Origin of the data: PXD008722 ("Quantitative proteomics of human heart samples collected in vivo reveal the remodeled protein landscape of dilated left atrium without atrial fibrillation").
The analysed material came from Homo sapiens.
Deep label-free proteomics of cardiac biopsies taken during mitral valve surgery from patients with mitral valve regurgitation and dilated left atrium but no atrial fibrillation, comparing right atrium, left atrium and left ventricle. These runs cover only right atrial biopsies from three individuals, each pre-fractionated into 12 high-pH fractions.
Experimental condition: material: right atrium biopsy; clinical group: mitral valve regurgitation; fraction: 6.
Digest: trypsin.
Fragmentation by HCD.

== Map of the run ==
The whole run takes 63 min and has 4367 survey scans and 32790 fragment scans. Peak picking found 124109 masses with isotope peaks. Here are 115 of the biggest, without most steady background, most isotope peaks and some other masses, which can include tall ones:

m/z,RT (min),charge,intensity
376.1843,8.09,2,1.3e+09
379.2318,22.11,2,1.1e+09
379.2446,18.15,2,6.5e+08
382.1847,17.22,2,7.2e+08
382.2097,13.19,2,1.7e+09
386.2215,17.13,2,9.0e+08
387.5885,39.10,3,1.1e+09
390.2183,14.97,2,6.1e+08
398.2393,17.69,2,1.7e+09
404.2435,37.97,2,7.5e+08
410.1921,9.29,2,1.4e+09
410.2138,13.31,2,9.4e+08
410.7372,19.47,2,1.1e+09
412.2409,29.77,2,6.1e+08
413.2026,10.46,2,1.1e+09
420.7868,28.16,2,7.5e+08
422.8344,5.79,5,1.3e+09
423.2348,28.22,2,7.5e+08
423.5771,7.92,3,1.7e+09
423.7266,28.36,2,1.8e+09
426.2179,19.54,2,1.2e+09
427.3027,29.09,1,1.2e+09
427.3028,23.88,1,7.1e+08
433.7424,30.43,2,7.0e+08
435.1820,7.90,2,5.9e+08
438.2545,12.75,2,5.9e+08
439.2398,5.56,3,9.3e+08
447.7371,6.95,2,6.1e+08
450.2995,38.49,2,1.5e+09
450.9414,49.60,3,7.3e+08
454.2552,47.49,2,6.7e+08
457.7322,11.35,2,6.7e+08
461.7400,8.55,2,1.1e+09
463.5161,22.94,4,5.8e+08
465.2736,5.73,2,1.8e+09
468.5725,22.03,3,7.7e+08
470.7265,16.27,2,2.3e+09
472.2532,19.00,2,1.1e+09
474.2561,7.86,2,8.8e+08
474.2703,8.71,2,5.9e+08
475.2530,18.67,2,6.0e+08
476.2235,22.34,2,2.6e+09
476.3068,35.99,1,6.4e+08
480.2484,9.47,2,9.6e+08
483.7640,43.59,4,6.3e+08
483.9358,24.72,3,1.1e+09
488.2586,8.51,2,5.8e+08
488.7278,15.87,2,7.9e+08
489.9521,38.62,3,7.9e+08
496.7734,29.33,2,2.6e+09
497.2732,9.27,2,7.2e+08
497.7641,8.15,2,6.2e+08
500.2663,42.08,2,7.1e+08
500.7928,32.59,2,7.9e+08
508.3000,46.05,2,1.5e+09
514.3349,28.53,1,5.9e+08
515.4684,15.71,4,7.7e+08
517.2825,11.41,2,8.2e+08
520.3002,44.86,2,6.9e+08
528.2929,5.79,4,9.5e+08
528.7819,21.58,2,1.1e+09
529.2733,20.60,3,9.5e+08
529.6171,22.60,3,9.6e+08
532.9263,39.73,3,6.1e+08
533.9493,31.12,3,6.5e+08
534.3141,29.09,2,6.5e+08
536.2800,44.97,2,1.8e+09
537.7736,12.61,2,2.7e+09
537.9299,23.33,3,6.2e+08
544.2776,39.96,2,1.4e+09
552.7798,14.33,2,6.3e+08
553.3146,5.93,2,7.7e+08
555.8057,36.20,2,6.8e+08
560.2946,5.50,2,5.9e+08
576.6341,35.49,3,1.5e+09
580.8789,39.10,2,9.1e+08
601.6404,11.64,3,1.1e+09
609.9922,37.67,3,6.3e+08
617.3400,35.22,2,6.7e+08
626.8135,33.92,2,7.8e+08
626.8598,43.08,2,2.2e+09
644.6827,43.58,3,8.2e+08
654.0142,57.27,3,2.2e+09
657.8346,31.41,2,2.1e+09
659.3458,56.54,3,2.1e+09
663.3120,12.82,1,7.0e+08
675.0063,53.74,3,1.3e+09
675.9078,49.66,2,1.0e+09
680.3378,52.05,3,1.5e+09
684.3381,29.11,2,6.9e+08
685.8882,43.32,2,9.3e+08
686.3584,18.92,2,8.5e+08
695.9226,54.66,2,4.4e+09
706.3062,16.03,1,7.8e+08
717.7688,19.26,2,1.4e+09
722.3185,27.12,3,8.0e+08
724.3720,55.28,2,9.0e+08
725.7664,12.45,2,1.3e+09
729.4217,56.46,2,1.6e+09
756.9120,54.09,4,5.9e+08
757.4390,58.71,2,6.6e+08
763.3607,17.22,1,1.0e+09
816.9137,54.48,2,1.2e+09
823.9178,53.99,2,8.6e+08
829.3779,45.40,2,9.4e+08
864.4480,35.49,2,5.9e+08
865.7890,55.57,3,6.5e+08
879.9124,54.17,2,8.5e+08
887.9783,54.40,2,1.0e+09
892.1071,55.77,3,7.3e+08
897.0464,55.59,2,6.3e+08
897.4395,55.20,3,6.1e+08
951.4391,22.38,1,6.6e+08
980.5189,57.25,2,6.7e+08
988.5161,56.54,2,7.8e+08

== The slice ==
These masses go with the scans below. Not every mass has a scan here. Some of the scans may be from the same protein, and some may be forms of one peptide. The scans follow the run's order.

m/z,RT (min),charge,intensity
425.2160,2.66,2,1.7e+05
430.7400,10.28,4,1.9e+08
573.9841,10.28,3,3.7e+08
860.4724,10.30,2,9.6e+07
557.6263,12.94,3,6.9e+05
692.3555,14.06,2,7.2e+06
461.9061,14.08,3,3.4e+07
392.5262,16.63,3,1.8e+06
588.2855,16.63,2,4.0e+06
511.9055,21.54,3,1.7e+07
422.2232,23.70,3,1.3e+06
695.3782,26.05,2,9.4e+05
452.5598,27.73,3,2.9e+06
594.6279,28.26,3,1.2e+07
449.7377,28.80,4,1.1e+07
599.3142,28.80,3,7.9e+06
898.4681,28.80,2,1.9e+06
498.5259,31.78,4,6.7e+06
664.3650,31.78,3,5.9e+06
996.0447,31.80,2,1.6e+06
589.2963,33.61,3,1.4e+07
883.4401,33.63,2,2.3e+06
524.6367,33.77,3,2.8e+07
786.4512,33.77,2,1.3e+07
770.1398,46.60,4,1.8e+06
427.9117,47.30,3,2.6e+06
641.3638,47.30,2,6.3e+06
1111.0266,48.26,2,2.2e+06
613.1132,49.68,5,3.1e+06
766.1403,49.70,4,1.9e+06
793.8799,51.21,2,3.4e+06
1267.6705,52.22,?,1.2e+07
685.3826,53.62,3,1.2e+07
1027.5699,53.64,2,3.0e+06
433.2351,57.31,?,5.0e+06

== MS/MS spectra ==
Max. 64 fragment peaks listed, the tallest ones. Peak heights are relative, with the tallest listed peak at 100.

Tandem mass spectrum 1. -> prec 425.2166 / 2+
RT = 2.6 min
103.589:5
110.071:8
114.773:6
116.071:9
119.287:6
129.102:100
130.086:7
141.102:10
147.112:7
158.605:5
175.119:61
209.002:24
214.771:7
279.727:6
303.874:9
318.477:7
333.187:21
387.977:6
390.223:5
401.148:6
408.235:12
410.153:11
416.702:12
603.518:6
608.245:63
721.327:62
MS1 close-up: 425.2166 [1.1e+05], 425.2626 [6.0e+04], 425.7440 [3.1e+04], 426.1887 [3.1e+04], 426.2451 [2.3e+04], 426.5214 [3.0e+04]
Putative IDs:
1) KLC(cam)DSAR: 95%
Protein: E3 ubiquitin-protein ligase RNF213 (RNF213, Q63HN8)
Labelled peaks: y(5) 608.245, y(6) 721.327, y(1) 175.119, y(3) 333.187, p-NH3²⁺ 416.702

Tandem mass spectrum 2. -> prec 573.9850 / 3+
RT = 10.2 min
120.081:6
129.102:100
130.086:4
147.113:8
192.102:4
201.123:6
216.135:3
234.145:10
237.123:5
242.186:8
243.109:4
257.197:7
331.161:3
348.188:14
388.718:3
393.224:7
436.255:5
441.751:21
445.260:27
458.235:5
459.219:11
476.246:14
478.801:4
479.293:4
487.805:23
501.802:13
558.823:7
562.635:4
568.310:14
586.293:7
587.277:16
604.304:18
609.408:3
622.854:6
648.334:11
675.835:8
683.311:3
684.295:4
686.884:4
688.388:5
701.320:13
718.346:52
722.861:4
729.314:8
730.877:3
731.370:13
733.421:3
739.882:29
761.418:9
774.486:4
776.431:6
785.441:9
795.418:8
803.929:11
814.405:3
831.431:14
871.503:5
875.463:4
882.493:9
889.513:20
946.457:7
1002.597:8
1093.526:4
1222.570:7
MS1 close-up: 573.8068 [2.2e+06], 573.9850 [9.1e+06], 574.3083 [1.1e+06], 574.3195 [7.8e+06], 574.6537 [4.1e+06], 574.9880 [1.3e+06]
Putative IDs:
1) M(ox)AEEKLILKMEQIK: 90%
Protein: Stathmin-2 (STMN2, Q93045)
Labelled peaks: y(1)-H2O 129.102, b(6) 718.346, y(7)²⁺ 445.260, y(7) 889.513, p-NH3³⁺ 568.310, b(7) 831.431, y(8)²⁺ 501.802, b(6)-NH3 701.320, y(5) 648.334, y(1) 147.113, y(2)-H2O 242.186, y(8) 1002.597, y(6) 776.431, y(7)-H2O²⁺ 436.255, y(7)-H2O 871.503, y(1)-NH3 130.086, b(7)-NH3 814.405, y(6)²⁺ 388.718, b(12)²⁺ 730.877

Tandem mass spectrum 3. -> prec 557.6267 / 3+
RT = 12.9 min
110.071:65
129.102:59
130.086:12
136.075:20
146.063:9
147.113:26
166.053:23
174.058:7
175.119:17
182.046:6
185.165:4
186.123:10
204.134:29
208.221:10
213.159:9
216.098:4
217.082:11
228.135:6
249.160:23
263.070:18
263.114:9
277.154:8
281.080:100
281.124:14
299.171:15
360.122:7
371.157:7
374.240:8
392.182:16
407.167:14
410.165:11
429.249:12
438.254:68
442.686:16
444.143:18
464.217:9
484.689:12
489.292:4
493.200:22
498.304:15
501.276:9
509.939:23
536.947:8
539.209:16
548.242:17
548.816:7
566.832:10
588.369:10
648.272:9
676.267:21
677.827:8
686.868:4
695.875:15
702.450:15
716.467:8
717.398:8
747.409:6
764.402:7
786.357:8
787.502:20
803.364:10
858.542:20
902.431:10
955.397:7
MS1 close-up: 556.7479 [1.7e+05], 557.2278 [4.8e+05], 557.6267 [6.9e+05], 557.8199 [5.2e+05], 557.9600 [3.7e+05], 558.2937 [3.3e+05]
Putative IDs:
1) (ac)-THEEHHAAKTLGIGK: 99%
Protein: ATP-dependent 6-phosphofructokinase, muscle type (PFKM, P08237)
Labelled peaks: imm H 110.071, y(1)-H2O 129.102, y(2) 204.134, y(1) 147.113, y(14)³⁺ 509.939, b(5) 676.267, y(9) 858.542, y(8) 787.502, b(4) 539.209, b(7)²⁺ 442.686, y(10)²⁺ 498.304, y(13)²⁺ 695.875, b(6)²⁺ 407.167, b(2) 281.124, y(1)-NH3 130.086, b(3) 410.165, y(11)²⁺ 566.832, y(6) 588.369, y(2)-H2O 186.123, a(5) 648.272, b(2)-H2O 263.114, b(12)²⁺ 677.827, y(7) 716.467, y(4) 374.240, y(14)²⁺ 764.402, b(8) 955.397, GIG internal 228.135, y(13)-H2O²⁺ 686.868

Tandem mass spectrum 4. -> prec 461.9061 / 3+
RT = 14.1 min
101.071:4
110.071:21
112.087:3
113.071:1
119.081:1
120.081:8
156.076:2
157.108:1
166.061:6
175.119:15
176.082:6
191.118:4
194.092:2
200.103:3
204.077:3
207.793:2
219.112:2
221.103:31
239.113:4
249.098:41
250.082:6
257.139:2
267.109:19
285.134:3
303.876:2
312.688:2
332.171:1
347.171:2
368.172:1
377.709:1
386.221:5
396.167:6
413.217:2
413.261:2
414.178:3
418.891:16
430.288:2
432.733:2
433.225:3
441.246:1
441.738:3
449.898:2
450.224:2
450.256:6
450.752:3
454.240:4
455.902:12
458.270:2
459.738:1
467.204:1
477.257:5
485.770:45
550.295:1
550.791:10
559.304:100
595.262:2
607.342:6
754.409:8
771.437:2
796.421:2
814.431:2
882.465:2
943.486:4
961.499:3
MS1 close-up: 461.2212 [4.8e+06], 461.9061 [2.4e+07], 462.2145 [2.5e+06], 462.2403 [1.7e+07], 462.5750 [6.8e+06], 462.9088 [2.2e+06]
Putative IDs:
1) EHFAQFGHVRR: 99%
Protein: SRA stem-loop-interacting RNA-binding protein, mitochondrial (SLIRP, Q9GZT3)
Labelled peaks: y(9)²⁺ 559.304, y(8)²⁺ 485.770, b(2)-H2O 249.098, imm H 110.071, b(2) 267.109, y(10)³⁺ 418.891, y(1) 175.119, p-H2O³⁺ 455.902, y(9)-NH3²⁺ 550.791, imm F 120.081, y(6)-NH3 754.409, y(7)²⁺ 450.256, b(3)-H2O 396.167, y(5)-NH3 607.342, y(8)-NH3²⁺ 477.257, y(6)²⁺ 386.221, imm Q 101.071, FA-CO internal 191.118, a(2) 239.113, b(3) 414.178, y(7)-NH3²⁺ 441.738, HF internal 285.134, imm R-NH3 112.087, AQ internal 200.103, y(7)-NH3 882.465, y(5)²⁺ 312.688, FAQ internal 347.171, FA internal 219.112, HF-CO internal 257.139, y(3)-NH3 413.261, y(6) 771.437, b(5)-H2O 595.262, y(3) 430.288, y(6)-NH3²⁺ 377.709, b(4)-H2O 467.204, y(1)-H2O 157.108

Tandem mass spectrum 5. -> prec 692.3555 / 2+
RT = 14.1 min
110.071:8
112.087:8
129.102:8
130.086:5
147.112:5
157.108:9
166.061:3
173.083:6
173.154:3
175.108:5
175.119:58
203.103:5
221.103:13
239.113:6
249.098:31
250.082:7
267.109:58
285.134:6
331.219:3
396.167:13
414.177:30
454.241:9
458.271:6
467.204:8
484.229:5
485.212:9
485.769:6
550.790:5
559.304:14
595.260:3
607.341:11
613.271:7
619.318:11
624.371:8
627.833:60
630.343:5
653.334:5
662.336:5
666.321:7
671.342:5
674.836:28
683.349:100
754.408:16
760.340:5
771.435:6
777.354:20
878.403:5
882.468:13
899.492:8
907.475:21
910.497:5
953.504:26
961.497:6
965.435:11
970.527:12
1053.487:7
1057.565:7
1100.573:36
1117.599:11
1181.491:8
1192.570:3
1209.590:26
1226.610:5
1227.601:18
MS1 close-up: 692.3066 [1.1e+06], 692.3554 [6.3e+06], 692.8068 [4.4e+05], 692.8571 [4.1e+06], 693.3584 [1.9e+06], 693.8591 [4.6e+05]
Same neutral mass as scan 4, at another charge and at about the same time. The peaks in common include that scan's b(2), b(3), y(1), y(6), y(8)²⁺ and y(9)²⁺.
Putative IDs:
1) EHFAQFGHVRR: 99%
Protein: SRA stem-loop-interacting RNA-binding protein, mitochondrial (SLIRP, Q9GZT3)
Labelled peaks: p-H2O²⁺ 683.349, y(10)²⁺ 627.833, y(1) 175.119, b(2) 267.109, y(9)-NH3 1100.573, b(2)-H2O 249.098, b(3) 414.177, y(8)-NH3 953.504, b(10) 1209.590, y(6)-NH3 754.408, y(9)²⁺ 559.304, y(7)-NH3 882.468, b(3)-H2O 396.167, y(8) 970.527, y(9) 1117.599, y(5)-NH3 607.341, y(10)-NH3²⁺ 619.318, b(4) 485.212, y(1)-H2O 157.108, b(4)-H2O 467.204, y(5) 624.371, imm H 110.071, imm R-NH3 112.087, y(7) 899.492, b(5) 613.271, b(9) 1053.487, a(2) 239.113, y(6) 771.435, HF internal 285.134, y(8)²⁺ 485.769, b(6) 760.340, HFAQ internal 484.229, y(9)-NH3²⁺ 550.790, b(5)-H2O 595.260, y(2) 331.219, b(10)-NH3 1192.570

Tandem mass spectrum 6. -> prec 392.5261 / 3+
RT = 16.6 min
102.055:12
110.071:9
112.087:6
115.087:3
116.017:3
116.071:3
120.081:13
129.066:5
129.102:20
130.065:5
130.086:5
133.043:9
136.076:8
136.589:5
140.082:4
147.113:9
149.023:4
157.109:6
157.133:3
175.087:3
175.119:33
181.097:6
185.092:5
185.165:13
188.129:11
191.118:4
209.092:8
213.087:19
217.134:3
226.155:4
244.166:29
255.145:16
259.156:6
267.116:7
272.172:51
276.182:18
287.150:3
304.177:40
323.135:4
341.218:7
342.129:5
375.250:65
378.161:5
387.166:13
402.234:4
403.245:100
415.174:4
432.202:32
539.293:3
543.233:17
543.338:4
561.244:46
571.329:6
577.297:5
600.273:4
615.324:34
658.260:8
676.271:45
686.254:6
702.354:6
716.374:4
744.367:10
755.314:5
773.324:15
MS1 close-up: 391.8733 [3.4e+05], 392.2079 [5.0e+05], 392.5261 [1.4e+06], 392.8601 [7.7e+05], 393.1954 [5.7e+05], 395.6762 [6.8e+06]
Putative IDs:
1) RFVPDEC(cam)PR: 99%
Protein: Peptidyl-prolyl cis-trans isomerase FKBP9 (FKBP9, O95302)
Labelled peaks: b(3) 403.245, a(3) 375.250, y(2) 272.172, y(4) 561.244, y(5) 676.271, b(2) 304.177, b(5) 615.324, y(1) 175.119, y(3) 432.202, PD internal 213.087, a(2) 276.182, y(4)-H2O 543.233, y(2)-NH3 255.145, y(6) 773.324, imm F 120.081, y(6)²⁺ 387.166, imm E 102.055, b(6) 744.367, imm C(cam) 133.043, y(5)-H2O 658.260, imm R-NH3 112.087, y(1)-H2O 157.109, PD-CO internal 185.092, PDE internal 342.129, y(6)-H2O²⁺ 378.161, y(2)²⁺ 136.589, y(6)-H2O 755.314, a(6) 716.374, y(3)-NH3 415.174, b(2)-NH3 287.150

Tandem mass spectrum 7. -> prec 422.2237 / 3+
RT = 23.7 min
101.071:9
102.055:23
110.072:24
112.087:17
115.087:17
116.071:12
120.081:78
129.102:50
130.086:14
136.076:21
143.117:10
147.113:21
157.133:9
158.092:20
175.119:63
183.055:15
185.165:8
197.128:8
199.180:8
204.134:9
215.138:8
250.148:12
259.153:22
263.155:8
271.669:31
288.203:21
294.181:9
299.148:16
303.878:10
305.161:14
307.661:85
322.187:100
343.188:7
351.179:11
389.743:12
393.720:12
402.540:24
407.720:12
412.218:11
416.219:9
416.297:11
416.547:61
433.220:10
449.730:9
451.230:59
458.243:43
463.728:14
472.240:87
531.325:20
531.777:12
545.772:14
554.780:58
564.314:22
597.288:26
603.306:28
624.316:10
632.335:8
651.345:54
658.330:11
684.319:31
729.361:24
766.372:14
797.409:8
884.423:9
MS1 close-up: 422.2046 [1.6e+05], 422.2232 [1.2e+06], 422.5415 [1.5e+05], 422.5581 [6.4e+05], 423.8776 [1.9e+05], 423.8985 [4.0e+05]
Putative IDs:
1) RWRDSLEFR: 99%
Protein: Alpha-1-antichymotrypsin (SERPINA3, P01011)
Labelled peaks: y(2) 322.187, b(7)²⁺ 472.240, b(4)²⁺ 307.661, imm F 120.081, y(1) 175.119, p-NH3³⁺ 416.547, y(3) 451.230, y(8)²⁺ 554.780, y(5) 651.345, b(5)-NH3 684.319, b(4)-NH3 597.288, imm E 102.055, y(4) 564.314, y(1)-NH3 158.092, imm R-NH3 112.087, b(4)-NH3²⁺ 299.148, b(7)-NH3²⁺ 463.728, y(2)-NH3 305.161, y(6) 766.372, b(8)²⁺ 545.772, b(6)²⁺ 407.720, b(3)²⁺ 250.148, b(5)²⁺ 351.179, y(3)-H2O 433.220, p-H2O³⁺ 416.219, b(6)-NH3 797.409, b(2) 343.188

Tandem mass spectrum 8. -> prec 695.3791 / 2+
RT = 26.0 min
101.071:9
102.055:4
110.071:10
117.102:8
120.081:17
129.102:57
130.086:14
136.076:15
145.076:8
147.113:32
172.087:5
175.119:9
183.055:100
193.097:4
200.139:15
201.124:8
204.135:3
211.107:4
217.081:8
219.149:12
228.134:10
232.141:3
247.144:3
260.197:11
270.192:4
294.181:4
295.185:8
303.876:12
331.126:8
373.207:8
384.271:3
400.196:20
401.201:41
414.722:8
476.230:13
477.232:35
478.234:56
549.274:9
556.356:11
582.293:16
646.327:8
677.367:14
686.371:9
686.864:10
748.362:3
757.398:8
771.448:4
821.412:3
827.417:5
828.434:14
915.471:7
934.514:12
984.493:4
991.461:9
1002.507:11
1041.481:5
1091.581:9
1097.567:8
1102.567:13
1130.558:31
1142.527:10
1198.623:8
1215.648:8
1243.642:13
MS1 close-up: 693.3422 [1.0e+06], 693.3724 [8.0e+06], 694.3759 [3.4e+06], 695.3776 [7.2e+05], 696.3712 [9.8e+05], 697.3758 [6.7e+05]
Putative IDs:
1) RIPW(diox)TAASSQLK: 85%
Protein: SRA stem-loop-interacting RNA-binding protein, mitochondrial (SLIRP, Q9GZT3)
Labelled peaks: y(1)-H2O 129.102, y(1) 147.113, b(10) 1130.558, b(7) 828.434, y(1)-NH3 130.086, b(11) 1243.642, a(10) 1102.567, y(2) 260.197, b(9) 1002.507, p-NH3²⁺ 686.864, imm Q 101.071, a(11) 1215.648, b(7)²⁺ 414.722, b(6) 757.398, b(8) 915.471, b(9)-H2O 984.493, b(2) 270.192

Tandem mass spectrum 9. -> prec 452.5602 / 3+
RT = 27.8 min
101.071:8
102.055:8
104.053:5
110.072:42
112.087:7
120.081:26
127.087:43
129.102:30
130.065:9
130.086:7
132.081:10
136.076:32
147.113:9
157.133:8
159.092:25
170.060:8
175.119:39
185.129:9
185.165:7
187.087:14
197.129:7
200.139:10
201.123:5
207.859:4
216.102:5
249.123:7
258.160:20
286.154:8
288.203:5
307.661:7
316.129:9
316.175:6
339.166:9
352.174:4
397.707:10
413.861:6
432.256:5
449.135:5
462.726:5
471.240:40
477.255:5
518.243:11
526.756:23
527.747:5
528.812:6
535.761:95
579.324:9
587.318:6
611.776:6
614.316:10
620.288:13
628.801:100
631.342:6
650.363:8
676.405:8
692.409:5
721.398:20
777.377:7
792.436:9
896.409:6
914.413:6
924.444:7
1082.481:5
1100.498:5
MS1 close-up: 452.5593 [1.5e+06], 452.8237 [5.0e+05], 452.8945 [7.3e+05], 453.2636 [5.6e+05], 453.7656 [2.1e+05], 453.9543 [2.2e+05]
Putative IDs:
1) VWEFYHYRR: 99%
Protein: NAD-dependent protein deacylase sirtuin-5, mitochondrial (SIRT5, Q9NXA8)
Labelled peaks: y(8)²⁺ 628.801, y(7)²⁺ 535.761, imm H 110.072, y(6)²⁺ 471.240, y(1) 175.119, imm Y 136.076, imm F 120.081, imm W 159.092, y(7)-H2O²⁺ 526.756, a(2) 258.160, y(8)-NH3²⁺ 620.288, y(4)-NH3 614.316, y(5)²⁺ 397.707, WE internal 316.129, b(2) 286.154, imm E 102.055, y(6)-NH3 924.444, y(5)-NH3 777.377, imm R-NH3 112.087, y(4)-NH3²⁺ 307.661, y(4) 631.342, y(4)²⁺ 316.175, y(3)-NH3 477.255, y(6)-NH3²⁺ 462.726
Probably mixed in: LAAAFAVSR/2 at m/z 453.26, with b(2) 185.129, y(4) 432.256, y(5) 579.324, y(6) 650.363, y(7) 721.398, y(8) 792.436

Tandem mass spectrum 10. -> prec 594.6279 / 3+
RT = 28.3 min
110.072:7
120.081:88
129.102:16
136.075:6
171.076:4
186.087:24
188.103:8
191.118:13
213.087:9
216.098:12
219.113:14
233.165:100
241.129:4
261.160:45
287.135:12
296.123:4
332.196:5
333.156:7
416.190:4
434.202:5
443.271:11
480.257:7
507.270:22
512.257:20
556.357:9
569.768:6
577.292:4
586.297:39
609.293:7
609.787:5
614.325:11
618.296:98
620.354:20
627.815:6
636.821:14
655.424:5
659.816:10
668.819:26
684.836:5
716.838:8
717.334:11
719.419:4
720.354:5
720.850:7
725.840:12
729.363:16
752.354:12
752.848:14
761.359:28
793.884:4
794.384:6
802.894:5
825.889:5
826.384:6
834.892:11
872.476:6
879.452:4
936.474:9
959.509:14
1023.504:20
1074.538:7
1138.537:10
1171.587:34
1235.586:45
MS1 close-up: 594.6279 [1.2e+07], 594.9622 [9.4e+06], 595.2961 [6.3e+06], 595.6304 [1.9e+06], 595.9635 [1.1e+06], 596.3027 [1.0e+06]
Putative IDs:
1) IFANTPDSGC(cam)VLGM(ox)RK: 99%
Protein: ATP-dependent 6-phosphofructokinase, muscle type (PFKM, P08237)
Labelled peaks: a(2) 233.165, y(11)²⁺ 618.296, imm F 120.081, b(2) 261.160, y(11) 1235.586, y(11)-CH4SO²⁺ 586.297, y(11)-CH4SO 1171.587, y(14)²⁺ 761.359, y(12)²⁺ 668.819, AN internal 186.087, y(4) 507.270, y(5) 620.354, y(9)²⁺ 512.257, y(9) 1023.504, y(1)-H2O 129.102, y(14)-CH4SO²⁺ 729.363, y(12)-CH4SO²⁺ 636.821, y(9)-CH4SO 959.509, FA internal 219.113, y(14)-NH3²⁺ 752.848, FA-CO internal 191.118, y(14)-H2O²⁺ 752.354, ANT internal 287.135, NT internal 216.098, y(13)²⁺ 725.840, y(4)-CH4SO 443.271, y(13)-NH3²⁺ 717.334, y(15)²⁺ 834.892, y(10) 1138.537, y(12)-H2O²⁺ 659.816, y(5)-CH4SO 556.357, y(8) 936.474, PD internal 213.087, y(13)-H2O²⁺ 716.838, NT-CO internal 188.103, y(9)-CH4SO²⁺ 480.257, FAN internal 333.156, y(11)-H2O²⁺ 609.293, y(10)-CH4SO 1074.538, y(8)-CH4SO 872.476, y(10)²⁺ 569.768, y(15)-NH3²⁺ 826.384, b(3) 332.196, y(11)-NH3²⁺ 609.787, FANT internal 434.202, y(6)-CH4SO 655.424, y(15)-CH4SO²⁺ 802.894, y(15)-H2O²⁺ 825.889, y(6) 719.419, y(7) 879.452

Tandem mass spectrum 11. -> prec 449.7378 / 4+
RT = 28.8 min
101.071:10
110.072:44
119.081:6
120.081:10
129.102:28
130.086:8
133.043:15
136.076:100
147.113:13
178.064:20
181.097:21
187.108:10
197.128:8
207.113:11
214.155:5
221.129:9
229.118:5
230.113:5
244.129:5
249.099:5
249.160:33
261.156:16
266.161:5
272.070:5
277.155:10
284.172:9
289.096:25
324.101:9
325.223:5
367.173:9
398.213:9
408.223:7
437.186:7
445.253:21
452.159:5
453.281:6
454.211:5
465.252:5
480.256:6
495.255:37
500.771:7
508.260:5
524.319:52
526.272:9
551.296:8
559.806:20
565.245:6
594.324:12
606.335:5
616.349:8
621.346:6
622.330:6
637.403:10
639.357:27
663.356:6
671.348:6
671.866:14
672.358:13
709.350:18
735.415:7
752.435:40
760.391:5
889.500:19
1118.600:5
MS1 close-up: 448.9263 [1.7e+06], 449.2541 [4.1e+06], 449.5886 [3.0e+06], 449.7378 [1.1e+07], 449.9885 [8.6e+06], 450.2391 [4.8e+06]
Putative IDs:
1) IYC(cam)QITQHLLQNHK: 99%
Protein: cGMP-inhibited 3',5'-cyclic phosphodiesterase 3A (PDE3A, Q14432)
Labelled peaks: imm Y 136.076, imm H 110.072, y(6) 752.435, a(2) 249.160, y(1)-H2O 129.102, y(5) 639.357, C(cam)Q internal 289.096, y(7)²⁺ 445.253, y(9)²⁺ 559.806, y(7) 889.500, imm C(cam) 133.043, y(11)-NH3²⁺ 671.866, y(1) 147.113, b(2) 277.155, imm Q 101.071, y(2) 284.172, y(3) 398.213, TQH internal 367.173, y(4) 526.272, YC(cam) internal 324.101, y(10)²⁺ 616.349, y(1)-NH3 130.086, y(9)-NH3²⁺ 551.296, b(3) 437.186, y(8)-NH3²⁺ 500.771, y(6)-NH3 735.415, ITQH internal 480.256, b(4) 565.245, y(5)-NH3 622.330, y(2)-H2O 266.161, YC(cam)Q internal 452.159, y(9) 1118.600, TQ internal 230.113, y(12)²⁺ 760.391, y(4)-H2O 508.260

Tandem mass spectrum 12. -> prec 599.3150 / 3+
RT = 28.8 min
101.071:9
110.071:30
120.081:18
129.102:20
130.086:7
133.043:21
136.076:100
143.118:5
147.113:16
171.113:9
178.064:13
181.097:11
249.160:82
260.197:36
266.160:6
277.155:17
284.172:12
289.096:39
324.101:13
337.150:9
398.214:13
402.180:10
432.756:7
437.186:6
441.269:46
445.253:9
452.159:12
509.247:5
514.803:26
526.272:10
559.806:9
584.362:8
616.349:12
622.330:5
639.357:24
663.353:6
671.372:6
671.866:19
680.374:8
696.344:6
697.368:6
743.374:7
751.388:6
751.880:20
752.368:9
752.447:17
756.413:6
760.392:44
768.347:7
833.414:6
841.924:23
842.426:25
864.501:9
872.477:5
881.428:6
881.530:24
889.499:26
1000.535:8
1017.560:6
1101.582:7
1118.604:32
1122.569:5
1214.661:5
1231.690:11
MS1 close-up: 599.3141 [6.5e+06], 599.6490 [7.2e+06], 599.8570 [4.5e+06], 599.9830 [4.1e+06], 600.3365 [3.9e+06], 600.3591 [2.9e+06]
The same neutral mass as scan 11, in a different charge state and at about the same time. The peaks in common include scan 11's y(5), y(6), y(7), y(7)²⁺, y(9), y(9)²⁺, y(10)²⁺ and y(12)²⁺.
Putative IDs:
1) IYC(cam)QITQHLLQNHK: 99%
Protein: cGMP-inhibited 3',5'-cyclic phosphodiesterase 3A (PDE3A, Q14432)
Labelled peaks: imm Y 136.076, a(2) 249.160, y(12)²⁺ 760.392, C(cam)Q internal 289.096, y(9) 1118.604, imm H 110.071, y(7) 889.499, y(13)²⁺ M+1 842.426, y(5) 639.357, y(13)²⁺ 841.924, imm C(cam) 133.043, y(12)-NH3²⁺ 751.880, y(1)-H2O 129.102, y(11)-NH3²⁺ 671.866, y(6) 752.447, b(2) 277.155, y(1) 147.113, y(3) 398.214, YC(cam) internal 324.101, y(10)²⁺ 616.349, y(2) 284.172, YC(cam)Q internal 452.159, y(10) 1231.690, y(4) 526.272, C(cam)QI internal 402.180, y(9)²⁺ 559.806, imm Q 101.071, y(7)²⁺ 445.253, y(11)²⁺ 680.374, y(8)-NH3 1000.535, y(9)-NH3 1101.582, y(1)-NH3 130.086, y(13)-NH3²⁺ 833.414, b(3) 437.186, y(8) 1017.560, y(2)-H2O 266.160, y(11)-H2O²⁺ 671.372, y(12)-H2O²⁺ 751.388, y(7)-NH3 872.477, y(5)-NH3 622.330, y(10)-NH3 1214.661, y(4)-NH3 509.247

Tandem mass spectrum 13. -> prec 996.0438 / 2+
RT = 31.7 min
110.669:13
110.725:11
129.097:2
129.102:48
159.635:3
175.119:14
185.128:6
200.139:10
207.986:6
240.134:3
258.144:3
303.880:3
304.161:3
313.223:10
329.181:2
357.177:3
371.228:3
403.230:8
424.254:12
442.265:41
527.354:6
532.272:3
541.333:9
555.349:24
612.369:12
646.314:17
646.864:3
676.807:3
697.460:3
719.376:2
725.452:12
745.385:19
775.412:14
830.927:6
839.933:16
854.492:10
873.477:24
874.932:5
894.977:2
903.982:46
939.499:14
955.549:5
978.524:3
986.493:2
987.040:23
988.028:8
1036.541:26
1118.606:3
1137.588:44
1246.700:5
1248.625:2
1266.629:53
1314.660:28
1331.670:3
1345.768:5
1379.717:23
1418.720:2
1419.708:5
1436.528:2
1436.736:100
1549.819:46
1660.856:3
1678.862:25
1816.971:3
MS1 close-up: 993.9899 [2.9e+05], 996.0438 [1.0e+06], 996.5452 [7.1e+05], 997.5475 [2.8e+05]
Putative IDs:
1) LAKELGLETYKVNEVER: 99%
Protein: Amine oxidase [flavin-containing] B (MAOB, P27338)
Labelled peaks: y(12) 1436.736, y(10) 1266.629, y(15)²⁺ 903.982, y(13) 1549.819, y(9) 1137.588, b(4) 442.265, y(8) 1036.541, y(14) 1678.862, b(5) 555.349, y(7) 873.477, y(11) 1379.717, p-H2O²⁺ 987.040, y(6) 745.385, y(5) 646.314, y(14)²⁺ 839.933, y(13)²⁺ 775.412, y(1) 175.119, y(16)²⁺ 939.499, b(7) 725.452, b(4)-H2O 424.254, b(6) 612.369, AK internal 200.139, b(8) 854.492, b(3) 313.223, y(3) 403.230, a(5) 527.354, y(14)-H2O²⁺ 830.927, b(2) 185.128, y(12)-NH3 1419.708, b(11) 1246.700, b(12) 1345.768, b(9) 955.549, y(14)-H2O 1660.856, KE internal 258.144, y(2) 304.161, b(10) 1118.606, a(7) 697.460, y(4) 532.272, KEL internal 371.228, KE-H2O internal 240.134, b(16) 1816.971, y(15)-H2O²⁺ 894.977, AKE internal 329.181, y(10)-H2O 1248.625, y(12)-H2O 1418.720

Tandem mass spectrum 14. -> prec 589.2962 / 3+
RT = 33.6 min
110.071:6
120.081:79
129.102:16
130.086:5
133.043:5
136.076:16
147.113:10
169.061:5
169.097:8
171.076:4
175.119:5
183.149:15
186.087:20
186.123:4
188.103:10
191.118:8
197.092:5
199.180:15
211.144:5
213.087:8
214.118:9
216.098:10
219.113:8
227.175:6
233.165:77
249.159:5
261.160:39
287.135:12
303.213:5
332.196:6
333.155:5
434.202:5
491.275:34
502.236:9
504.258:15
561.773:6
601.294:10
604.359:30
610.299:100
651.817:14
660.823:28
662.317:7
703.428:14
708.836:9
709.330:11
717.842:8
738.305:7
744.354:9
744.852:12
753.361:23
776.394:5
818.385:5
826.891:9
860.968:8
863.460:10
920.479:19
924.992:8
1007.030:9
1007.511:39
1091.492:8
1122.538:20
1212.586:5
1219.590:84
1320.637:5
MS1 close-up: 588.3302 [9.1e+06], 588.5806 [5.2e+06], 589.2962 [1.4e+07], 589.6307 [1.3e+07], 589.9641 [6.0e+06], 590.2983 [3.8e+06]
Compared with scan 10, the neutral mass is about 16.00 Da lighter. Shared peaks include scan 10's b(2) and b(3). Shifted by that mass: that scan's y(4) to 491.275, y(5) to 604.359, y(6) to 703.428, y(7) to 863.460, y(8) to 920.479.
Putative IDs:
1) IFANTPDSGC(cam)VLGMRK: 99%
Protein: ATP-dependent 6-phosphofructokinase, muscle type (PFKM, P08237)
Labelled peaks: y(11)²⁺ 610.299, y(11) 1219.590, imm F 120.081, a(2) 233.165, y(9) 1007.511, b(2) 261.160, y(4) 491.275, y(5) 604.359, y(12)²⁺ 660.823, y(14)²⁺ 753.361, y(10) 1122.538, AN internal 186.087, y(8) 920.479, y(1)-H2O 129.102, y(9)²⁺ 504.258, y(12)-H2O²⁺ 651.817, y(6) 703.428, y(14)-NH3²⁺ 744.852, ANT internal 287.135, y(13)-NH3²⁺ 709.330, NT internal 216.098, NT-CO internal 188.103, y(1) 147.113, y(11)-H2O²⁺ 601.294, y(7) 863.460, y(15)²⁺ 826.891, y(13)-H2O²⁺ 708.836, y(14)-H2O²⁺ 744.354, PD internal 213.087, FA-CO internal 191.118, y(13)²⁺ 717.842, FA internal 219.113, y(10)²⁺ 561.773, b(3) 332.196, FAN internal 333.155, y(1)-NH3 130.086, y(2) 303.213, y(15)-NH3²⁺ 818.385, y(12) 1320.637, FANT internal 434.202, imm C(cam) 133.043

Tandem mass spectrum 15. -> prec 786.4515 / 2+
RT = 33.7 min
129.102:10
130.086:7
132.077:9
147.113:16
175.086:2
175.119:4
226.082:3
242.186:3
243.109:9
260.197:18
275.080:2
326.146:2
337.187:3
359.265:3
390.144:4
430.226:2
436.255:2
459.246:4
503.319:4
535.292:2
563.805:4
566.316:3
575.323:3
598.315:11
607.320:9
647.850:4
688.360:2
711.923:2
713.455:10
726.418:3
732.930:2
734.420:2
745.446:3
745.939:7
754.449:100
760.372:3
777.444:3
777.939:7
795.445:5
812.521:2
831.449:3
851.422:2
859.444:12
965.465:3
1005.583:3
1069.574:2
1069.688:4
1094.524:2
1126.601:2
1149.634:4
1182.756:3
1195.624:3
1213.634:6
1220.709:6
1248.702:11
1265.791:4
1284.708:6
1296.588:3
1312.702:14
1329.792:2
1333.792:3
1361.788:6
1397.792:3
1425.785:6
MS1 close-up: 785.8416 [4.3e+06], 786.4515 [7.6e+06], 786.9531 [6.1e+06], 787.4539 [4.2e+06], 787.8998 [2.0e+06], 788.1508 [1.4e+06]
Putative IDs:
1) NQM(ox)ITRVPLGSVIK: 99%
Protein: Amine oxidase [flavin-containing] B (MAOB, P27338)
Labelled peaks: p-CH4SO²⁺ 754.449, y(2) 260.197, y(1) 147.113, b(12) 1312.702, b(7) 859.444, b(11)-H2O²⁺ 598.315, b(12)-CH4SO 1248.702, y(7) 713.455, y(1)-H2O 129.102, b(2) 243.109, b(11)²⁺ 607.320, y(1)-NH3 130.086, p-NH3²⁺ 777.939, a(12) 1284.708, b(13)-CH4SO 1361.788, b(11) 1213.634, b(13) 1425.785, b(7)-CH4SO 795.445, y(5) 503.319, b(12)-H2O²⁺ 647.850, b(10)²⁺ 563.805, b(3) 390.144, y(12)-CH4SO 1265.791, b(11)-CH4SO 1149.634, b(6) 760.372, p-H2O²⁺ 777.444, y(11) 1182.756, y(3) 359.265, a(7) 831.449, b(2)-NH3 226.082, y(2)-H2O 242.186, b(11)-H2O 1195.624, a(13) 1397.792, b(9)-CH4SO 1005.583, b(10) 1126.601, b(9) 1069.574, y(12) 1329.792, y(8) 812.521, b(9)²⁺ 535.292, b(7)²⁺ 430.226, b(3)-CH4SO 326.146

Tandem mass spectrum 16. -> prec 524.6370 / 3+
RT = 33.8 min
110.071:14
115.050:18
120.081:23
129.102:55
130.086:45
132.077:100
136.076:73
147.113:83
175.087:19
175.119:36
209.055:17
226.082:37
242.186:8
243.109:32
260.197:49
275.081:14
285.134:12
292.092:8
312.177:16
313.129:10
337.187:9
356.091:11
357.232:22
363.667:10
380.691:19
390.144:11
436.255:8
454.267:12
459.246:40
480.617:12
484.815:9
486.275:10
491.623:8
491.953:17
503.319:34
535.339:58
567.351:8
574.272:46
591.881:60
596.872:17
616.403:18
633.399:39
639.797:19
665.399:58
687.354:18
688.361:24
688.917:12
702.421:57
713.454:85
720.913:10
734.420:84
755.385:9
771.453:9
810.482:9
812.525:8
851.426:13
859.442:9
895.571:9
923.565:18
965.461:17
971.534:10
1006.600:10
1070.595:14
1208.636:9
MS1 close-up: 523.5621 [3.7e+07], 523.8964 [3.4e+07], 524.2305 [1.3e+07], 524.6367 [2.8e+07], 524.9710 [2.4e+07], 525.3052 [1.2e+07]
The same neutral mass as scan 15, at another charge and at about the same time. The peaks in common include scan 15's b(2), b(3), b(7), y(1), y(2), y(5), y(7) and y(8).
Putative IDs:
1) NQM(ox)ITRVPLGSVIK: 99%
Protein: Amine oxidase [flavin-containing] B (MAOB, P27338)
Labelled peaks: y(7) 713.454, y(1) 147.113, y(11)²⁺ 591.881, y(10)²⁺ 535.339, y(12)²⁺ 665.399, y(1)-H2O 129.102, y(2) 260.197, y(1)-NH3 130.086, y(12)-CH4SO²⁺ 633.399, b(2)-NH3 226.082, y(5) 503.319, b(2) 243.109, y(7)²⁺ 357.232, b(6)²⁺ 380.691, y(6) 616.403, PLGSV internal 454.267, b(3) 390.144, y(13)-NH3²⁺ 720.913, y(9)²⁺ 484.815, b(7) 859.442, y(2)-H2O 242.186, PLGSVI internal 567.351, y(8) 812.525

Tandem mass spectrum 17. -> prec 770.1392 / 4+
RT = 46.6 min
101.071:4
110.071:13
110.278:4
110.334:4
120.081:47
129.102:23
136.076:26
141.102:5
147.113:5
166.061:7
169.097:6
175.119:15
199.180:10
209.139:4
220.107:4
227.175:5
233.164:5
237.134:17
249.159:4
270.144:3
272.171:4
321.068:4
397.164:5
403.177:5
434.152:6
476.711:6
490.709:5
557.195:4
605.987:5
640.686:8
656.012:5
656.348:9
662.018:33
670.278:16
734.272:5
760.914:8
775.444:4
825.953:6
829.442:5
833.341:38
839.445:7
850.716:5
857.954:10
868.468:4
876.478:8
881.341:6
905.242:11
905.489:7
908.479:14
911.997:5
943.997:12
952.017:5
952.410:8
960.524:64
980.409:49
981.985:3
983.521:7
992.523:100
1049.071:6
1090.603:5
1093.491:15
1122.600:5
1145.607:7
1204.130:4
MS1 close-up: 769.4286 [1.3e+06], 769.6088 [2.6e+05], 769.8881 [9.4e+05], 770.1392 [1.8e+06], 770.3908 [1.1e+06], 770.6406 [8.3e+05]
Putative IDs:
1) VHC(cam)C(cam)LYFIPATGHSLRPLDIEFM(ox)KR isolated at M+1: 99%
Protein: Septin-9 (SEPTIN9, Q9UHD8)
Labelled peaks: y(17)²⁺ 992.523, y(17)-CH4SO²⁺ 960.524, b(7) 980.409, imm F 120.081, b(6) 833.341, y(17)³⁺ 662.018, imm Y 136.076, b(2) 237.134, b(5) 670.278, y(1) 175.119, b(8) 1093.491, y(15)²⁺ 908.479, imm H 110.071, y(16)²⁺ 943.997, y(14)²⁺ 857.954, y(15)-CH4SO²⁺ 876.478, a(7) 952.410, y(12)²⁺ 760.914, y(17)-H2O²⁺ 983.521, y(6) 839.445, PA internal 169.097, y(14)-CH4SO²⁺ 825.953, C(cam)C(cam)L internal 434.152, y(18)²⁺ 1049.071, y(19)-CH4SO²⁺ 1090.603, y(19)²⁺ 1122.600, y(16)-CH4SO²⁺ 911.997, b(7)²⁺ 490.709, y(13)²⁺ 829.442, b(3) 397.164, y(15)³⁺ 605.987, PA-CO internal 141.102, C(cam)C(cam) internal 321.068, y(6)-CH4SO 775.444, b(4) 557.195, y(20)²⁺ 1204.130, a(2) 209.139, PAT internal 270.144

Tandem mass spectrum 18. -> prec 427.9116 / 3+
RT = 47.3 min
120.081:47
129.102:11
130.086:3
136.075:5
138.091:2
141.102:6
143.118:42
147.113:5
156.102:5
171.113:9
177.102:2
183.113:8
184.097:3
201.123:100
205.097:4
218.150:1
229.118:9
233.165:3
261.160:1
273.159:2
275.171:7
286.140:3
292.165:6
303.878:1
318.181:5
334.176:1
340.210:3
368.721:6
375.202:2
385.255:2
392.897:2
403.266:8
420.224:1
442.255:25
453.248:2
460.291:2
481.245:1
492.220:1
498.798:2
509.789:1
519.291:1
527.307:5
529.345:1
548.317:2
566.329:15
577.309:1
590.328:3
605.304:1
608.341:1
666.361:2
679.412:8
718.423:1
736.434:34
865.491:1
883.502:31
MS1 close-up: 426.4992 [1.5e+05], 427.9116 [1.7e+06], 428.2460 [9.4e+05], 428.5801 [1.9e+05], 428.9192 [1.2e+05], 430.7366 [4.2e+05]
Putative IDs:
1) DLGIFGLYKGAK: 99%
Protein: Electrogenic aspartate/glutamate antiporter SLC25A12, mitochondrial (SLC25A12, O75746)
Labelled peaks: a(2) 201.123, imm F 120.081, LG-CO internal 143.118, y(7) 736.434, y(8) 883.502, y(8)²⁺ 442.255, y(5) 566.329, y(1)-H2O 129.102, b(2) 229.118, LG internal 171.113, y(4) 403.266, y(6) 679.412, y(3) 275.171, YK internal 292.165, y(7)²⁺ 368.721, imm Y 136.075, GIF internal 318.181, y(1) 147.113, y(10)²⁺ 527.307, FG internal 205.097, b(3) 286.140, y(1)-NH3 130.086, IF-CO internal 233.165, y(6)²⁺ 340.210, y(3)²⁺ 138.091, y(4)-H2O 385.255, FG-CO internal 177.102, y(9)²⁺ 498.798, GIFG internal 375.202, FGLY internal 481.245, y(2) 218.150, GLY internal 334.176, YKGA internal 420.224, IF internal 261.160

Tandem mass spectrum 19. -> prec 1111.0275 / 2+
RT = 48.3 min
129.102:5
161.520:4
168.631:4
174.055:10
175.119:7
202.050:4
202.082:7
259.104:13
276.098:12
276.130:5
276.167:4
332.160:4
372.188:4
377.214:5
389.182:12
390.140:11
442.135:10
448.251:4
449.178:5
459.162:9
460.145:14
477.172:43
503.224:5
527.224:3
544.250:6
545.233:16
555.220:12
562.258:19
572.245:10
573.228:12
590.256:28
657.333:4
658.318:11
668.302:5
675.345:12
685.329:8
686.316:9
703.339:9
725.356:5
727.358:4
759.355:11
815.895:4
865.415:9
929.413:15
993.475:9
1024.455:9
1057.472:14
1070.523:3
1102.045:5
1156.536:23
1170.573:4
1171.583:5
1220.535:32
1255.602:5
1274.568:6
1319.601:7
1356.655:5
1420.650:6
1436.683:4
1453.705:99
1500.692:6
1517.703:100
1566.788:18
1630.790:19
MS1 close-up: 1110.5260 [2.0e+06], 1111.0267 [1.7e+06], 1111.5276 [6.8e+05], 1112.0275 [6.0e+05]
Putative IDs: unassigned

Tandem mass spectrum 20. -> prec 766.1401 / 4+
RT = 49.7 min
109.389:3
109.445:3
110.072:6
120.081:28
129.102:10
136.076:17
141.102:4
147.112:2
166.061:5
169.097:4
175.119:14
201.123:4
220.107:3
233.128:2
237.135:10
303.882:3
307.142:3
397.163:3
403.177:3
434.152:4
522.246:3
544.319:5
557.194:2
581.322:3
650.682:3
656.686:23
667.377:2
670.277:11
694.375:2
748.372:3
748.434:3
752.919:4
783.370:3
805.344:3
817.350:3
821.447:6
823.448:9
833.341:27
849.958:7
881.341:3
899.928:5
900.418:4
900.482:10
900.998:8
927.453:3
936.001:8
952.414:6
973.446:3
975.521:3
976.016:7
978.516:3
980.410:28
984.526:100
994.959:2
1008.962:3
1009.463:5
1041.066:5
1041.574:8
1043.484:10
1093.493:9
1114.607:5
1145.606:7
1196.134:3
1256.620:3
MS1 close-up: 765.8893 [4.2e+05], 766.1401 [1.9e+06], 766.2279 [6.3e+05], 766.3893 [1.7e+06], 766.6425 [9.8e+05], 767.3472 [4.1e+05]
Putative IDs:
1) VHC(cam)C(cam)LYFIPATGHSLRPLDIEFMKR isolated at M+1: 99%
Protein: Septin-9 (SEPTIN9, Q9UHD8)
Labelled peaks: y(17)²⁺ 984.526, imm F 120.081, b(7) 980.410, b(6) 833.341, y(17)³⁺ 656.686, imm Y 136.076, y(1) 175.119, b(5) 670.277, b(2) 237.135, y(15)²⁺ 900.482, b(8) 1093.493, y(6) 823.448, y(18)²⁺ M+1 1041.574, y(16)²⁺ 936.001, y(17)-NH3²⁺ 976.016, y(14)²⁺ 849.958, imm H 110.072, y(13)²⁺ 821.447, a(7) 952.414, y(19)²⁺ 1114.607, y(18)²⁺ 1041.066, y(12)²⁺ 752.919, SL internal 201.123, C(cam)C(cam)L internal 434.152, PA internal 169.097, PA-CO internal 141.102, y(17)-H2O²⁺ 975.521, y(4) 581.322, y(20)²⁺ 1196.134, a(6) 805.344, b(3) 397.163, y(18)³⁺ 694.375, b(4) 557.194

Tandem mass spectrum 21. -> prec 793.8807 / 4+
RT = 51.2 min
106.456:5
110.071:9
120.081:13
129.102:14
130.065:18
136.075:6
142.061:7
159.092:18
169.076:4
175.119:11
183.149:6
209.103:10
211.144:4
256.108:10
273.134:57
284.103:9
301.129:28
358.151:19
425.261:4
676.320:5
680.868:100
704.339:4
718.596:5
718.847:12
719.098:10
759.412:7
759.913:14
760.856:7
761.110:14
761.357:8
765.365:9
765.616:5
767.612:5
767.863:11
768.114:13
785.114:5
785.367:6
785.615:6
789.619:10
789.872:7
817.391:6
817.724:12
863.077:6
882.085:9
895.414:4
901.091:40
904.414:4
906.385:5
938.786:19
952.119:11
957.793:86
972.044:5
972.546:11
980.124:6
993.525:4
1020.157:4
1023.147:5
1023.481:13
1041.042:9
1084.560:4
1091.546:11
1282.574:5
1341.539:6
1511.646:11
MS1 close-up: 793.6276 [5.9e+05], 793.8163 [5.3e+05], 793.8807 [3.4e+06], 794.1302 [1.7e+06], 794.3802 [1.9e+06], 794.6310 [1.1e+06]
Putative IDs:
1) NWGLGGHAFC(cam)RNPDNDIRPWC(cam)FVLNR isolated at M+1: 90%
Protein: Coagulation factor XII (F12, P00748)
Labelled peaks: y(10)²⁺ 680.868, y(24)³⁺ 957.793, a(2) 273.134, y(22)³⁺ 901.091, b(2) 301.129, y(23)³⁺ 938.786, b(3) 358.151, imm W 159.092, imm F 120.081, y(19)³⁺ M+1 817.724, y(24)⁴⁺ M+1 718.847, y(8) 1091.546, y(1) 175.119, HA internal 209.103, y(24)⁴⁺ M+2 719.098, b(2)-NH3 284.103, y(21)³⁺ 882.085, imm H 110.071, y(19)³⁺ 817.391, y(20)³⁺ 863.077, y(24)⁴⁺ 718.596, b(16)²⁺ 906.385, y(23)⁴⁺ 704.339

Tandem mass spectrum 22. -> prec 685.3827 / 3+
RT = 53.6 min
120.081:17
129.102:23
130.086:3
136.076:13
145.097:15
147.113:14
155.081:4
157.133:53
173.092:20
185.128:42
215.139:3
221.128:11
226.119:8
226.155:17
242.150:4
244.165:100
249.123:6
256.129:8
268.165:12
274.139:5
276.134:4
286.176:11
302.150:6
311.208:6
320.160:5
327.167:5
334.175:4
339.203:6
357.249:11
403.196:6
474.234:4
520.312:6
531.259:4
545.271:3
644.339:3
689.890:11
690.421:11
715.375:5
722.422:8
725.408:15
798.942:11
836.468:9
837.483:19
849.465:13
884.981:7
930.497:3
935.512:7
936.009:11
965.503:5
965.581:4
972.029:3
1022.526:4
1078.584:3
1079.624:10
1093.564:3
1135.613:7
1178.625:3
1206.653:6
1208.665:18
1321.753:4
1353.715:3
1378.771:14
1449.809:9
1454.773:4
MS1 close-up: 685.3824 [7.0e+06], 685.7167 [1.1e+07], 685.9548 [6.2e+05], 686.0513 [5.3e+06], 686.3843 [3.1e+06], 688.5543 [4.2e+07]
Putative IDs:
1) LATATFAGIENKFGLYLPK: 99%
Protein: Electrogenic aspartate/glutamate antiporter SLC25A12, mitochondrial (SLC25A12, O75746)
Labelled peaks: y(2) 244.165, a(2) 157.133, b(2) 185.128, y(1)-H2O 129.102, AT internal 173.092, y(7) 837.483, y(10) 1208.665, imm F 120.081, y(2)-H2O 226.155, AT-CO internal 145.097, y(13)²⁺ 725.408, y(12) 1378.771, y(1) 147.113, imm Y 136.076, b(3)-H2O 268.165, y(14)²⁺ 798.942, y(6) 690.421, b(3) 286.176, y(12)²⁺ 689.890, y(17)²⁺ M+1 936.009, TF-CO internal 221.128, y(3) 357.249, y(9) 1079.624, y(13) 1449.809, TAT-H2O internal 256.129, y(17)²⁺ 935.512, y(16)²⁺ 884.981, TF internal 249.123, y(4) 520.312, ATF-H2O internal 302.150, b(4)-H2O 339.203, TAT internal 274.139, ATF internal 320.160, b(8)-H2O 715.375, FAG internal 276.134, y(8) 965.581, AT-H2O internal 155.081, AGI internal 242.150, GLY internal 334.175, y(11) 1321.753, y(1)-NH3 130.086

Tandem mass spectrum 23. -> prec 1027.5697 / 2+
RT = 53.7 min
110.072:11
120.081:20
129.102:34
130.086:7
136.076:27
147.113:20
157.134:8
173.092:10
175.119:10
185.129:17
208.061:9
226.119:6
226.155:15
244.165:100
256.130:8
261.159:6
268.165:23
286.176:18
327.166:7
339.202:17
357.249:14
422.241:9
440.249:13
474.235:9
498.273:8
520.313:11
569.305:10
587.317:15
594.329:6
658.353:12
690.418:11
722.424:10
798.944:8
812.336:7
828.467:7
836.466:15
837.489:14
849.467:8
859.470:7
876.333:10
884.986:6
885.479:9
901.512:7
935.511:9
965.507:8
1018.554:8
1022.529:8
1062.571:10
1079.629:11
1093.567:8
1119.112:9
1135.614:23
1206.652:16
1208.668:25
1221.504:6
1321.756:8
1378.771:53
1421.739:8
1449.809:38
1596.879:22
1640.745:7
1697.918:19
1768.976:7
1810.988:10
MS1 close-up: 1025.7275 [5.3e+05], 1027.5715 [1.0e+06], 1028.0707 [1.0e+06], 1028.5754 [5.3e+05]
The same neutral mass as scan 22, at another charge and at about the same time. Shared peaks include scan 22's y(9), y(10), y(11), y(12), y(13), y(14)²⁺, y(16)²⁺ and y(17)²⁺.
Putative IDs:
1) LATATFAGIENKFGLYLPK: 99%
Protein: Electrogenic aspartate/glutamate antiporter SLC25A12, mitochondrial (SLC25A12, O75746)
Labelled peaks: y(2) 244.165, y(12) 1378.771, y(13) 1449.809, y(1)-H2O 129.102, imm Y 136.076, y(10) 1208.668, b(3)-H2O 268.165, y(14) 1596.879, imm F 120.081, y(1) 147.113, b(3) 286.176, b(4)-H2O 339.202, b(2) 185.129, y(2)-H2O 226.155, b(6)-H2O 587.317, y(3) 357.249, y(7) 837.489, b(5)-H2O 440.249, b(7)-H2O 658.353, y(6) 690.418, y(4) 520.313, y(9) 1079.629, AT internal 173.092, b(17) 1810.988, y(17)²⁺ 935.511, y(15)²⁺ 849.467, y(11) 1321.756, a(2) 157.134, y(14)²⁺ 798.944, b(14) 1421.739, y(1)-NH3 130.086, y(16) 1768.976, b(9)-H2O 828.467, y(16)²⁺ 884.986

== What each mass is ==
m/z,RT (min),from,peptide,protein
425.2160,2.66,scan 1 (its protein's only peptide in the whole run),KLC(cam)DSAR,RNF213 (rests on one peptide)
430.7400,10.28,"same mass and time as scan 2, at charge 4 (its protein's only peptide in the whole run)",M(ox)AEEKLILKMEQIK,STMN2 (rests on one peptide)
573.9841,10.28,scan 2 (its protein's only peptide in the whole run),M(ox)AEEKLILKMEQIK,STMN2 (rests on one peptide)
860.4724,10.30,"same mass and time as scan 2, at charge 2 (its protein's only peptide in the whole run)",M(ox)AEEKLILKMEQIK,STMN2 (rests on one peptide)
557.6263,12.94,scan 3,(ac)-THEEHHAAKTLGIGK,PFKM
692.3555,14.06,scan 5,EHFAQFGHVRR,SLIRP
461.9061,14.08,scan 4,EHFAQFGHVRR,SLIRP
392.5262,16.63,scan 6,RFVPDEC(cam)PR,FKBP9
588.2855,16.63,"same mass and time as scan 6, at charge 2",RFVPDEC(cam)PR,FKBP9
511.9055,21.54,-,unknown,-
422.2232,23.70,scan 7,RWRDSLEFR,SERPINA3
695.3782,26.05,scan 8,RIPW(diox)TAASSQLK,SLIRP
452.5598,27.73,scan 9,VWEFYHYRR,SIRT5
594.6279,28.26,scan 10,IFANTPDSGC(cam)VLGM(ox)RK,PFKM
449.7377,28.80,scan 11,IYC(cam)QITQHLLQNHK,PDE3A
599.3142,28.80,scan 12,IYC(cam)QITQHLLQNHK,PDE3A
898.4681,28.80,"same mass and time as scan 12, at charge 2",IYC(cam)QITQHLLQNHK,PDE3A
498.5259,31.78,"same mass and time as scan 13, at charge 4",LAKELGLETYKVNEVER,MAOB
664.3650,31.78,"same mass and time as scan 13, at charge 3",LAKELGLETYKVNEVER,MAOB
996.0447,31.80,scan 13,LAKELGLETYKVNEVER,MAOB
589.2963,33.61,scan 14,IFANTPDSGC(cam)VLGMRK,PFKM
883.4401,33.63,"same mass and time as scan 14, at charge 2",IFANTPDSGC(cam)VLGMRK,PFKM
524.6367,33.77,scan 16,NQM(ox)ITRVPLGSVIK,MAOB
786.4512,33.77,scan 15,NQM(ox)ITRVPLGSVIK,MAOB
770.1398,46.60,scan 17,VHC(cam)C(cam)LYFIPATGHSLRPLDIEFM(ox)KR isolated at M+1,SEPTIN9
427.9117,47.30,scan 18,DLGIFGLYKGAK,SLC25A12
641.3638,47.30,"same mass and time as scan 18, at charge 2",DLGIFGLYKGAK,SLC25A12
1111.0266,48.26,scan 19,unknown,-
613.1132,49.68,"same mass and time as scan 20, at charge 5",VHC(cam)C(cam)LYFIPATGHSLRPLDIEFMKR isolated at M+1,SEPTIN9
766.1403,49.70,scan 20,VHC(cam)C(cam)LYFIPATGHSLRPLDIEFMKR isolated at M+1,SEPTIN9
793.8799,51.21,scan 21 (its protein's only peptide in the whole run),NWGLGGHAFC(cam)RNPDNDIRPWC(cam)FVLNR isolated at M+1,F12 (rests on one peptide)
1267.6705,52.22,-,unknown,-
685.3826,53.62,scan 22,LATATFAGIENKFGLYLPK,SLC25A12
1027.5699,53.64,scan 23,LATATFAGIENKFGLYLPK,SLC25A12
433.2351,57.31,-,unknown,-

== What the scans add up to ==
- Scans 3, 10 and 14: 2 peptides of ATP-dependent 6-phosphofructokinase, muscle type (PFKM, P08237). These scans cover residues 2-16 and 700-715 of its 780 residues.
- Scans 4, 5 and 8: 2 peptides of SRA stem-loop-interacting RNA-binding protein, mitochondrial (SLIRP, Q9GZT3). These scans cover residues 25-47 of its 109 residues.
- Scans 13, 15 and 16: 2 peptides of Amine oxidase [flavin-containing] B (MAOB, P27338). These scans cover residues 71-87 and 283-296 of its 520 residues.
- Scans 18, 22 and 23: 2 peptides of Electrogenic aspartate/glutamate antiporter SLC25A12, mitochondrial (SLC25A12, O75746). These scans cover residues 474-485 and 641-659 of its 678 residues.